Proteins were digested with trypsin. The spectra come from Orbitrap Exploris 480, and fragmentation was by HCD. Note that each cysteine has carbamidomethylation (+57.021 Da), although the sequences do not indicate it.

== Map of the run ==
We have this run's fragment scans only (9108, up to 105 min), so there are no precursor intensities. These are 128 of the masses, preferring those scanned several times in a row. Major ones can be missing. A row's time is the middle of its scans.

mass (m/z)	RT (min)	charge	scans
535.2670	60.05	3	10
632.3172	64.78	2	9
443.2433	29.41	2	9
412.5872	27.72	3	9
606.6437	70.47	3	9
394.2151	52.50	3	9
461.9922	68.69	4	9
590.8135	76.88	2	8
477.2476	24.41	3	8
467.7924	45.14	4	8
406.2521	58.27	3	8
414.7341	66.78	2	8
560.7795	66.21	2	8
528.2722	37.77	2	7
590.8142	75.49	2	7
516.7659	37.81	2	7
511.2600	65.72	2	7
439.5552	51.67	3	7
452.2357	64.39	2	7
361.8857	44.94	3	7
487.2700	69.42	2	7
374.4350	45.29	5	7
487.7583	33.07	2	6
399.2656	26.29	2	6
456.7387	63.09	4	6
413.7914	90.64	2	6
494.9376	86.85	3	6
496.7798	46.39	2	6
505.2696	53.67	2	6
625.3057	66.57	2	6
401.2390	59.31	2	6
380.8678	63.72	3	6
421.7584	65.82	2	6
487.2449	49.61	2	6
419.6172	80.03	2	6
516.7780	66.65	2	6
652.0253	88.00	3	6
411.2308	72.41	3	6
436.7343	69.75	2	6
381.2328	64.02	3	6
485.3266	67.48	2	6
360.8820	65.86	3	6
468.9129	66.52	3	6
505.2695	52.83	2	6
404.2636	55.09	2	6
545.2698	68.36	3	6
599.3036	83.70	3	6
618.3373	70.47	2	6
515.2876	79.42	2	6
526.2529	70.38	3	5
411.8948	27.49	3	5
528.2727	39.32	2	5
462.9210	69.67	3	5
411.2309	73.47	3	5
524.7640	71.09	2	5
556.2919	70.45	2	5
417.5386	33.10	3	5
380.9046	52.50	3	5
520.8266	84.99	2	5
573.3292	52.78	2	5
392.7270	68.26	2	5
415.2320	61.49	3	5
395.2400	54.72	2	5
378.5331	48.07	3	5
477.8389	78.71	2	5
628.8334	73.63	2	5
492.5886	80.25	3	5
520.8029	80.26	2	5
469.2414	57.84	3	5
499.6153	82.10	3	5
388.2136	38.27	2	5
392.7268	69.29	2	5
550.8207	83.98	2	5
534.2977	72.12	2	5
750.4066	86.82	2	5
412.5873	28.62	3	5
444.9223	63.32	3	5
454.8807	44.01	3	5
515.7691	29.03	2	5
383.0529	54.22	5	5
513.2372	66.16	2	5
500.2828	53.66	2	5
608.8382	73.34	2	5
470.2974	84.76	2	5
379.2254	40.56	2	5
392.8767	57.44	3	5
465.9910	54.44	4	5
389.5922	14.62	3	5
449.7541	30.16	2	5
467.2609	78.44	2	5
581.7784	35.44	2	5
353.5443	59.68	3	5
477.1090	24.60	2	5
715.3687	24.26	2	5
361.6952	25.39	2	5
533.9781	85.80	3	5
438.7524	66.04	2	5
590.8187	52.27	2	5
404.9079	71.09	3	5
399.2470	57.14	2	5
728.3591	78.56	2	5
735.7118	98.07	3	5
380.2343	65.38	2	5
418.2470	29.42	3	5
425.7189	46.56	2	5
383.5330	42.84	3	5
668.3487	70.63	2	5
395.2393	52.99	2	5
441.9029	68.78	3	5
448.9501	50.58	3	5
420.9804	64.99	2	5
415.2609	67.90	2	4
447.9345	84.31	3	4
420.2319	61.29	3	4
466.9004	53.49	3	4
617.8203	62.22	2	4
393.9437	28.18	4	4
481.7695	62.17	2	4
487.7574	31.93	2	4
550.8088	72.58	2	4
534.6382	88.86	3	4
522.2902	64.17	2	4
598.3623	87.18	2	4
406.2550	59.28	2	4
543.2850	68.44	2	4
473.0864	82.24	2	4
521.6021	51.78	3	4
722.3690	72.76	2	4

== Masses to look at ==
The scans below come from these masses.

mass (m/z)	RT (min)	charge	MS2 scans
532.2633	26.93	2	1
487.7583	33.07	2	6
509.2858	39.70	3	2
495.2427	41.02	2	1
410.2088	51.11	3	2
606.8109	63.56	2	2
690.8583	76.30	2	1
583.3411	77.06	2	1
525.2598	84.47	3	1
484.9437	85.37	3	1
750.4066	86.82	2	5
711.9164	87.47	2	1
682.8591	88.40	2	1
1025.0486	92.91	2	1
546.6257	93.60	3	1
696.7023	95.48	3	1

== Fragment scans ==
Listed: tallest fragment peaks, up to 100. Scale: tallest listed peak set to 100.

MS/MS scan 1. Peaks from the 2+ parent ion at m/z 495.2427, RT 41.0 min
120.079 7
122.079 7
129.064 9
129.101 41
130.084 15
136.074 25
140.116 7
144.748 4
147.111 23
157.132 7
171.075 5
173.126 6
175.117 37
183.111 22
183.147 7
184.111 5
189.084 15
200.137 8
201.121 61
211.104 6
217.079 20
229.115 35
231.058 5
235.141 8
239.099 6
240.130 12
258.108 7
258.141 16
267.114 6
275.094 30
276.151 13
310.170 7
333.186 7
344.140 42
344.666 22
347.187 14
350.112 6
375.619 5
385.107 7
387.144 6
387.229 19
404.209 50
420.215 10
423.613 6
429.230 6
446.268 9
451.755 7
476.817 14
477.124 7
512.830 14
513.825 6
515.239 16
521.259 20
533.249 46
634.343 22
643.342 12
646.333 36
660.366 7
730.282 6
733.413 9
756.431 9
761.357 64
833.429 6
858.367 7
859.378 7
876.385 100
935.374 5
Labelled peaks: y1 +K = 147.111 | y2 +E = 276.151 | y3 +A = 347.187 | y4 +G = 404.209 | y5 +E = 533.249 | y6 +I = 646.333 | y7 +D = 761.357 | y8 +D = 876.385 | b2 +LD = 229.115 | b3 +D = 344.140 | y1-H2O = 129.101 | y1-NH3 = 130.084 | y2-H2O = 258.141 | y5-H2O = 515.239 | y8-H2O = 858.367 | b2-H2O = 211.104 | a2 = 201.121 | internal GA = 129.064 | internal DD = 231.058 | internal EGAE = 387.144 | y8-H2O iso1 = 859.378
Suggested sequence: LDDIEGAEK 0.99

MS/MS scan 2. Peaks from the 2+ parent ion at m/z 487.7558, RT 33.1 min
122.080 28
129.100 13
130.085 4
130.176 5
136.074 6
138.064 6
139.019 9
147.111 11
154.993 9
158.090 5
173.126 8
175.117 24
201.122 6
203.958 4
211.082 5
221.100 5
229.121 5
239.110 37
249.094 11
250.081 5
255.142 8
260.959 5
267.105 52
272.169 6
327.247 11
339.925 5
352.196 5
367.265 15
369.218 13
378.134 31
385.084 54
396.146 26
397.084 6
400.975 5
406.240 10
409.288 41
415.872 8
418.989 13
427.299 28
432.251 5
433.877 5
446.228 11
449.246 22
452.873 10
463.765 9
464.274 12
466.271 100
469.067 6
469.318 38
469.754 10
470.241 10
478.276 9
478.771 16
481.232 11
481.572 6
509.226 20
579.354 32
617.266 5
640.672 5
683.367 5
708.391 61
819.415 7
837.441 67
Labelled peaks: y1 +R = 175.117 | y2 +P = 272.169 | y3 +P = 369.218 | y4 +P = 466.271 | y5 +I = 579.354 | y6 +E = 708.391 | y7 +E = 837.441 | b2 +HE = 267.105 | b3 +E = 396.146 | b4 +I = 509.226 | y1-NH3 = 158.090 | y2-NH3 = 255.142 | y3-NH3 = 352.196 | y4-NH3 = 449.246 | y7-H2O = 819.415 | b2-H2O = 249.094 | b3-H2O = 378.134 | a2 = 239.110 | a4 = 481.232
Suggested sequence: HEEIPPPR 0.99

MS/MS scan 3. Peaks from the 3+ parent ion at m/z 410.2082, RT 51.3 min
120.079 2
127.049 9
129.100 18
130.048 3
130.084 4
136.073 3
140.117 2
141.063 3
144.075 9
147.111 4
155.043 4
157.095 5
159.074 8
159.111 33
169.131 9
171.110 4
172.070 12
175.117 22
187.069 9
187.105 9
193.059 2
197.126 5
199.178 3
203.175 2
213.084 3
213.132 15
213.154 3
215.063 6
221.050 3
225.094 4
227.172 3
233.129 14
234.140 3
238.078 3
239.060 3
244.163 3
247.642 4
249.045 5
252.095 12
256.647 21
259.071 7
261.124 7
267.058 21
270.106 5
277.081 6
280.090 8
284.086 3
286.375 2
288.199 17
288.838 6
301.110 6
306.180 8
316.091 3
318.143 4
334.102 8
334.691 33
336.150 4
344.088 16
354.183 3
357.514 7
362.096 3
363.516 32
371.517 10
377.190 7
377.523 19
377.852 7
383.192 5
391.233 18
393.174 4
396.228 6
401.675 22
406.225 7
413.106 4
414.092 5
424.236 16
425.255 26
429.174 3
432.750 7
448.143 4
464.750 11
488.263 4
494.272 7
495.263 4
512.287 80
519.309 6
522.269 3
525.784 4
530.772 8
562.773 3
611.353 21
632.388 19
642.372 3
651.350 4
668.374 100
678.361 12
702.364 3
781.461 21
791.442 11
Labelled peaks: y1 +R = 175.117 | y2 +L = 288.199 | y3 +H = 425.255 | y3^2 = 213.132 | y4 +S = 512.287 | y4^2 = 256.647 | y5 +V = 611.353 | y5^2 = 306.180 | y6 +G = 668.374 | y6^2 = 334.691 | y7 +L = 781.461 | y7^2 = 391.233 | y8^2 +M[Oxidation] = 464.750 | b2 +NG = 172.070 | b3 +E = 301.110 | b4 +M[Oxidation] = 448.143 | y4-H2O = 494.272 | y4-NH3 = 495.263 | y4-H2O^2 = 247.642 | y6-NH3 = 651.350 | y8-CH4SO^2 = 432.750 | b2-NH3 = 155.043 | b3-NH3 = 284.086 | a2 = 144.075 | internal GV-CO = 129.100 | internal GV = 157.095 | internal GE-CO = 159.074 | internal VS-CO = 159.111 | internal LG = 171.110 | internal GE = 187.069 | internal VS = 187.105 | internal SH = 225.094 | internal M[Oxidation]L-CO = 233.129 | internal EM[Oxidation]-H2O = 259.071 | internal M[Oxidation]L = 261.124 | internal EM[Oxidation] = 277.081 | internal GEM[Oxidation]-H2O = 316.091 | internal M[Oxidation]LG = 318.143 | internal GEM[Oxidation] = 334.102
Suggested sequence: NGEM[Oxidation]LGVSHLR 0.99

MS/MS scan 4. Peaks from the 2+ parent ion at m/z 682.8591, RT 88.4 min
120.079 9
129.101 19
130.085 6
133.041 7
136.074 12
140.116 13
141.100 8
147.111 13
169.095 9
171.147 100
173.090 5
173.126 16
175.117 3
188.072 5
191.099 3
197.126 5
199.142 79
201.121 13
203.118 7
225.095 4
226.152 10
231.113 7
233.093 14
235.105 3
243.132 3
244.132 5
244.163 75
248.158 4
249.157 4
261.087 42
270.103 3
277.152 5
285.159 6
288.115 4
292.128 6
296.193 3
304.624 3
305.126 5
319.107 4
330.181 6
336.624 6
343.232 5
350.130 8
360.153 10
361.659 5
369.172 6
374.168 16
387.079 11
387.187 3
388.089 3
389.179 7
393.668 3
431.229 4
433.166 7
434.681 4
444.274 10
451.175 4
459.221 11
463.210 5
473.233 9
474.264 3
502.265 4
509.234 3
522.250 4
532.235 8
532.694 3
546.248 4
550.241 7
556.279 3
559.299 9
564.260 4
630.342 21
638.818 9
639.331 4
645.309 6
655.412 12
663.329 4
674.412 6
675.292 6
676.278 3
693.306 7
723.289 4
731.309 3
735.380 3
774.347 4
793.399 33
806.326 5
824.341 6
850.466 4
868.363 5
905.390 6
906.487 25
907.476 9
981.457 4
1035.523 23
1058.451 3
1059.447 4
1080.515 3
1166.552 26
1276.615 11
Labelled peaks: y1 +K = 147.111 | y2 +P = 244.163 | y3 +V = 343.232 | y4 +T = 444.274 | y5 +D = 559.299 | y6 +A = 630.342 | y7 +Y = 793.399 | y8 +L = 906.487 | y9 +E = 1035.523 | y10 +M = 1166.552 | b2 +VV = 199.142 | b3 +M = 330.181 | b4 +E = 459.221 | y1-H2O = 129.101 | y1-NH3 = 130.085 | y2-H2O = 226.152 | a2 = 171.147 | a4 = 431.229 | internal TV-CO = 173.126 | internal VP = 197.126 | internal TV = 201.121 | internal VM-CO = 203.118 | internal VM = 231.113 | internal ME-CO = 233.093 | internal YA = 235.105 | internal EL = 243.132 | internal LY-CO = 249.157 | internal ME = 261.087 | internal ADT-H2O = 270.103 | internal LY = 277.152 | internal ADT = 288.115 | internal YAD = 350.130 | internal VME = 360.153 | internal MEL = 374.168 | internal YADT = 451.175 | internal LYAD = 463.210 | internal VMEL = 473.233 | immonium Y = 136.074
Suggested sequence: VVMELYADTVPK 0.99

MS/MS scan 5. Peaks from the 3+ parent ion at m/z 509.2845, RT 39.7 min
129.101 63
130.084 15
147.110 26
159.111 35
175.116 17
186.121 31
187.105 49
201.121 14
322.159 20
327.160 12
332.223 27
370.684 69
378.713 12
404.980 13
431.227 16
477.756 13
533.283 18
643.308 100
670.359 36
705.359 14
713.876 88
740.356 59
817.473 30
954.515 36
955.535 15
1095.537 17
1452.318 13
Labelled peaks: y1 +K = 147.110 | y3 +GK = 332.223 | y8 = 817.473 | y9 +H = 954.515 | y13^2 = 670.359 | y14^2 +S = 713.876 | b2 +VS = 187.105 | b11 = 1095.537 | y1-H2O = 129.101 | y1-NH3 = 130.084 | y10-NH3^2 = 533.283 | y14-NH3^2 = 705.359 | b4-H2O = 327.160 | a2 = 159.111 | internal GK = 186.121 | internal TV = 201.121
Suggested sequence: VSGTVQHGESLVGKK 0.90

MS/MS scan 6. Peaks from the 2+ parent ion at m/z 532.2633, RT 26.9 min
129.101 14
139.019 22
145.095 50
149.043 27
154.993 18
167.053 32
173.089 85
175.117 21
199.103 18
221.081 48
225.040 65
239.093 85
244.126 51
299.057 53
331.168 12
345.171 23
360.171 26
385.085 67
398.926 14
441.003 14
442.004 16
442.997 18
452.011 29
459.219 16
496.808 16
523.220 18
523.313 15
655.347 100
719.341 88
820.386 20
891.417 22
Labelled peaks: y1 +R = 175.117 | y5 = 523.220 | y7 +PV = 719.341 | y7^2 = 360.171 | y8 +T = 820.386 | y9 +A = 891.417 | b2 +TA = 173.089 | b3 +A = 244.126 | b4 +T = 345.171 | a2 = 145.095
Suggested sequence: TAATPVSGGM[Oxidation]R 0.99

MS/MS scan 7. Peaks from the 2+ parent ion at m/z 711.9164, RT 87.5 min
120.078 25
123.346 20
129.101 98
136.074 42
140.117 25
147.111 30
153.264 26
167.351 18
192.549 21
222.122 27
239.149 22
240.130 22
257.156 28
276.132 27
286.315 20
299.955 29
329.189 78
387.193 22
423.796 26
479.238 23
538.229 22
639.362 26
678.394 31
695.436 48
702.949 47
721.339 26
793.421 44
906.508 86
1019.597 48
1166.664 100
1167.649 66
Labelled peaks: y3 +PGR = 329.189 | y6 +VLH = 678.394 | y7 +D = 793.421 | y8 +I = 906.508 | y9 +I = 1019.597 | y10 +F = 1166.664 | b2 +KQ = 257.156 | y11-NH3^2 = 639.362 | b2-H2O = 239.149 | b2-NH3 = 240.130 | b3-NH3 = 387.193 | internal QF = 276.132 | immonium F = 120.078
Suggested sequence: KQFIIDVLHPGR 0.99

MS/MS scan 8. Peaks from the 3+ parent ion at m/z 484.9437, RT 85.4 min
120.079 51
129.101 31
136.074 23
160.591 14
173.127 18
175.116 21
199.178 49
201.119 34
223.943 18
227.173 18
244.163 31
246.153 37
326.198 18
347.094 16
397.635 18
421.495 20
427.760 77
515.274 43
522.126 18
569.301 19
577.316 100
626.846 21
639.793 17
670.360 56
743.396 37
Labelled peaks: y1 +R = 175.116 | y2 +A = 246.153 | y7^2 = 427.760 | y10^2 +PSD = 577.316 | y11^2 +V = 626.846 | y12^2 +S = 670.360 | b2 +IS = 201.119 | a2 = 173.127 | internal PSDLR = 569.301
Suggested sequence: ISVPSDLRPLEAR 0.99

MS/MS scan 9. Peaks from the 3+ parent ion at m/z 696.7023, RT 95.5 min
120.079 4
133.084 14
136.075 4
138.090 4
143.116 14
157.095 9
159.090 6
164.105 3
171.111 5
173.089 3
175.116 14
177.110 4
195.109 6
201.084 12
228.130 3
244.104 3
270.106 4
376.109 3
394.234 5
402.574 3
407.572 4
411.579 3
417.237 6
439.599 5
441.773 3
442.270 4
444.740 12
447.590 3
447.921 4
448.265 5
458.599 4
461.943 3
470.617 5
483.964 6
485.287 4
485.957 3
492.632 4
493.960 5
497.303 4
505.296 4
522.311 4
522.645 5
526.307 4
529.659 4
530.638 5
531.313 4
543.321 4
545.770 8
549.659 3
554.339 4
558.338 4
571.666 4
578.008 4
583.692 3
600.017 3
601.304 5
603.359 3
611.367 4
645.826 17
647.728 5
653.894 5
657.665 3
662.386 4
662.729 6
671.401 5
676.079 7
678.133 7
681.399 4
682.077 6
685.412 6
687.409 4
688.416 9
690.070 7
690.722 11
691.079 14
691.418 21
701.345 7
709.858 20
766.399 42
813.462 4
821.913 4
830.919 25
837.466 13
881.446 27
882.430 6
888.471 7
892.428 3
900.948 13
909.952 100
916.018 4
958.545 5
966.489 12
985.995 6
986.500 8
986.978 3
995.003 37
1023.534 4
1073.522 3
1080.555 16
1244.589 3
Labelled peaks: y1 +R = 175.116 | y3 +LE = 417.237 | y7 = 888.471 | y7^2 = 444.740 | y9^2 +SD = 545.770 | y11^2 +SL = 645.826 | y12^2 +Q = 709.858 | y13^2 +L = 766.399 | y14^2 +E = 830.919 | y15^2 +T = 881.446 | y16^2 +G = 909.952 | y17^2 +L = 966.489 | y18^2 +G = 995.003 | b2 +VG = 157.095 | y9-NH3 = 1073.522 | y12-NH3^2 = 701.345 | y14-H2O^2 = 821.913 | y16-H2O^2 = 900.948 | y18-H2O^2 = 985.995 | y18-NH3^2 = 986.500 | internal GL-CO = 143.116 | internal GL = 171.111 | internal GLG = 228.130
Suggested sequence: VGLGTELQSLSDRVSELER 0.99

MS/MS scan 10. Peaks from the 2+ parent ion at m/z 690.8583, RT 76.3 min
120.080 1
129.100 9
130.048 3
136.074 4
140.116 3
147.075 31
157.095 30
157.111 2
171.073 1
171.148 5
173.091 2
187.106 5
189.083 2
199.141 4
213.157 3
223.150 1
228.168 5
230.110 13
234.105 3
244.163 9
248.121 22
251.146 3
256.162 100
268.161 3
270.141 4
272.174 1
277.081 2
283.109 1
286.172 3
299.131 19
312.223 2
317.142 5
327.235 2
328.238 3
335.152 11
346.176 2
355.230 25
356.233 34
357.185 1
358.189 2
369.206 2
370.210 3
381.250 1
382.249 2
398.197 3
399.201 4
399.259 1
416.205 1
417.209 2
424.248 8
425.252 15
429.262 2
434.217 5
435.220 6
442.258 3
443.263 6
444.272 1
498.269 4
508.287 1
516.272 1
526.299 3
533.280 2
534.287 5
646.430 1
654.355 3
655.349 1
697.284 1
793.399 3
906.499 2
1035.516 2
Relative to scan 4, this peptide measures about 16.00 Da heavier. Shared peaks include scan 4's b2, y2, y4, y7 and y9. Moved by the same mass: that scan's b3 to 346.176.
Labelled peaks: y2 +PK = 244.163 | y4 +TV = 444.272 | y7 +YAD = 793.399 | y9 +EL = 1035.516 | b2 +VV = 199.141 | b3 +M[Oxidation] = 346.176 | y1-H2O = 129.100 | a2 = 171.148 | immonium Y = 136.074
Suggested sequence: VVM[Oxidation]ELYADTVPK 0.90

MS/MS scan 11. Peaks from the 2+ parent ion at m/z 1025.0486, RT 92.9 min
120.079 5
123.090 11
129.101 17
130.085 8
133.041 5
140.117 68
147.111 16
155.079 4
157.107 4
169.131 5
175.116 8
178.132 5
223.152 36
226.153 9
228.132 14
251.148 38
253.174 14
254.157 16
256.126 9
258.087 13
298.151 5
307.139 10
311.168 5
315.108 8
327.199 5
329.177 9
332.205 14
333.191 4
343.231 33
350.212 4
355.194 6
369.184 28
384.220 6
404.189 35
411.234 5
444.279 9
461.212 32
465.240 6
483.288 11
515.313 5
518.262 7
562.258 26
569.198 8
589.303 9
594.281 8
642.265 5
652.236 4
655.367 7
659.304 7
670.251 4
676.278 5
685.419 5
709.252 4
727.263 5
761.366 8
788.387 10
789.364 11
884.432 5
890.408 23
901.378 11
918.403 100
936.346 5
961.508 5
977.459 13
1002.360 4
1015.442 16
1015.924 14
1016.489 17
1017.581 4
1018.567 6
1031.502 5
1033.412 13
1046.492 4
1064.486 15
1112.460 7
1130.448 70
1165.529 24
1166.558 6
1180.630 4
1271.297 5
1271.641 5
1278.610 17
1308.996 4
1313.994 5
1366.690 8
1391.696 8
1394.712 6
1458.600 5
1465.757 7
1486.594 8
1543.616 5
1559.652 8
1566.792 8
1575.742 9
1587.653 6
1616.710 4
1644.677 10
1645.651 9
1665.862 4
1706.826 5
Labelled peaks: y1 +K = 147.111 | y3 +PV = 343.231 | y4 +T = 444.279 | y5 +A = 515.313 | y7 +GL = 685.419 | y10 +VFS = 1018.567 | y13 +NDF = 1394.712 | y14 +A = 1465.757 | y15 +T = 1566.792 | y16 +V = 1665.862 | b2 +KP = 226.153 | b4 +SA = 384.220 | b5 +V = 483.288 | b7 +TA = 655.367 | b9 +ND = 884.432 | b10 +F = 1031.502 | b17 = 1706.826 | y1-H2O = 129.101 | y1-NH3 = 130.085 | immonium F = 120.079
Suggested sequence: KPSAVTANDFVFSGLATPVK 0.90

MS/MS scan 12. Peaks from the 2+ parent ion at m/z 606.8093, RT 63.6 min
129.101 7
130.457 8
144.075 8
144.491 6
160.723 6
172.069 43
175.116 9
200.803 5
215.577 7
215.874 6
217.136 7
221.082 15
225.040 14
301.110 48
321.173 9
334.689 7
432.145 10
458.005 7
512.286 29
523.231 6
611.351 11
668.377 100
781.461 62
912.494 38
Against scan 3, this peptide measures about 16.00 Da lighter. Recurring here: scan 3's b2, b3, y1, y4, y5, y6, y6^2 and y7. Shifted by that mass: scan 3's b4 to 432.145.
Labelled peaks: y1 +R = 175.116 | y4 +SHL = 512.286 | y5 +V = 611.351 | y6 +G = 668.377 | y6^2 = 334.689 | y7 +L = 781.461 | y8 +M = 912.494 | b2 +NG = 172.069 | b3 +E = 301.110 | b4 +M = 432.145 | a2 = 144.075
Suggested sequence: NGEMLGVSHLR 0.99

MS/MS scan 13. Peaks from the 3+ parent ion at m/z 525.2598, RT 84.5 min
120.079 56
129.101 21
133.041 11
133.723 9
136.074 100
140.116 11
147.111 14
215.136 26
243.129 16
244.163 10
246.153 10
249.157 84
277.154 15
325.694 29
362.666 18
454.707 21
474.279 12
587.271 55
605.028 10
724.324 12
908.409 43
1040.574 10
Labelled peaks: y2 +AR = 246.153 | y5 +PDE = 587.271 | y6 +H = 724.324 | y6^2 = 362.666 | y8 +PS = 908.409 | y8^2 = 454.707 | b2 +YI = 277.154 | a2 = 249.157 | internal IE-CO = 215.136 | internal IE = 243.129 | immonium F = 120.079 | immonium Y = 136.074
Suggested sequence: YIELFPSHPDEAR 0.90

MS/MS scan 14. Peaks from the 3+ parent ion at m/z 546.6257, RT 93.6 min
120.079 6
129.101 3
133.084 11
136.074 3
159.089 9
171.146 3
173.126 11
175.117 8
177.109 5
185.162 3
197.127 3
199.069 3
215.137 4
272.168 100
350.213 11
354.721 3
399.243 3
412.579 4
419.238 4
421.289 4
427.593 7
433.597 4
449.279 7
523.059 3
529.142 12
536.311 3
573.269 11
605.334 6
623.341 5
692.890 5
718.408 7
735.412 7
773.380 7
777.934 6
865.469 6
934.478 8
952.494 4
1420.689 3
Labelled peaks: y1 +R = 175.117 | y2 +P = 272.168 | y4 +WD = 573.269 | y6 +SL = 773.380 | b3 +VIH = 350.213 | b4 +V = 449.279 | b5 +S = 536.311 | b6 +S = 623.341 | b8 +LE = 865.469 | b9 +S = 952.494 | b6-H2O = 605.334 | b7-H2O = 718.408 | b9-H2O = 934.478 | a2 = 185.162 | a4 = 421.289 | immonium W = 159.089
Suggested sequence: VIHVSSLESLWDPR 0.99

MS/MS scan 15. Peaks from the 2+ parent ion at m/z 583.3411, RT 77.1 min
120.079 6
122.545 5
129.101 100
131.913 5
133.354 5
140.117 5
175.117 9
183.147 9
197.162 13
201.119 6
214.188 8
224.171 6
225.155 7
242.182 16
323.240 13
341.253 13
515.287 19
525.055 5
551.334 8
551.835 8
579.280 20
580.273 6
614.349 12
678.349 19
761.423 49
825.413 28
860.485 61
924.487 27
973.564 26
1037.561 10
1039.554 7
Labelled peaks: y1 +R = 175.117 | y5 = 579.280 | y6 +V = 678.349 | y7 +F = 825.413 | y8 +V = 924.487 | y9 +L = 1037.561 | b2 +KL = 242.182 | b3 +V = 341.253 | y5-CH4SO = 515.287 | y6-CH4SO = 614.349 | y7-CH4SO = 761.423 | y8-CH4SO = 860.485 | y9-CH4SO = 973.564 | b2-H2O = 224.171 | b2-NH3 = 225.155 | b3-H2O = 323.240 | a2 = 214.188 | parent-CH4SO^2 = 551.334 | internal SL = 201.119 | immonium F = 120.079 | parent-CH4SO^2 iso1 = 551.835
Suggested sequence: KLVFVGM[Oxidation]SLR 0.99

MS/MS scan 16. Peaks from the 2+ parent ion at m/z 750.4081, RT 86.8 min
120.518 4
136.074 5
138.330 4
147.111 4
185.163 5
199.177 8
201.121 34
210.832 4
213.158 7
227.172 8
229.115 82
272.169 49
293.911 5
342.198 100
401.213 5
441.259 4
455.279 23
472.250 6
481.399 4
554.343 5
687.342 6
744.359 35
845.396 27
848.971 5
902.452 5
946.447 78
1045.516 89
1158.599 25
Labelled peaks: y2 +PR = 272.169 | y3 +E = 401.213 | y4 +A = 472.250 | y6 +SQ = 687.342 | y7 +G = 744.359 | y8 +T = 845.396 | y9 +T = 946.447 | y10 +V = 1045.516 | y11 +I = 1158.599 | b2 +DL = 229.115 | b3 +L = 342.198 | b4 +I = 455.279 | b5 +V = 554.343 | a2 = 201.121 | internal IV-CO = 185.163 | internal LL-CO = 199.177 | internal IV = 213.158 | internal LL = 227.172
Suggested sequence: DLLIVTTGSQAEPR 0.99

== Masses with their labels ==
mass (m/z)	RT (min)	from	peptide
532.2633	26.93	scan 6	TAATPVSGGM[Oxidation]R
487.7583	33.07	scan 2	HEEIPPPR
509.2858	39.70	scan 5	VSGTVQHGESLVGKK
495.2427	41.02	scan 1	LDDIEGAEK
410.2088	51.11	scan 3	NGEM[Oxidation]LGVSHLR
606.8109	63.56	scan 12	NGEMLGVSHLR
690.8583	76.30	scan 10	VVM[Oxidation]ELYADTVPK
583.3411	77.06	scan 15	KLVFVGM[Oxidation]SLR
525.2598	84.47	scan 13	YIELFPSHPDEAR
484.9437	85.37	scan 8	ISVPSDLRPLEAR
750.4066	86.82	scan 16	DLLIVTTGSQAEPR
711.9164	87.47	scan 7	KQFIIDVLHPGR
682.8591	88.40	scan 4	VVMELYADTVPK
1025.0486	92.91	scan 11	KPSAVTANDFVFSGLATPVK
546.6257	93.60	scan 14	VIHVSSLESLWDPR
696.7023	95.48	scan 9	VGLGTELQSLSDRVSELER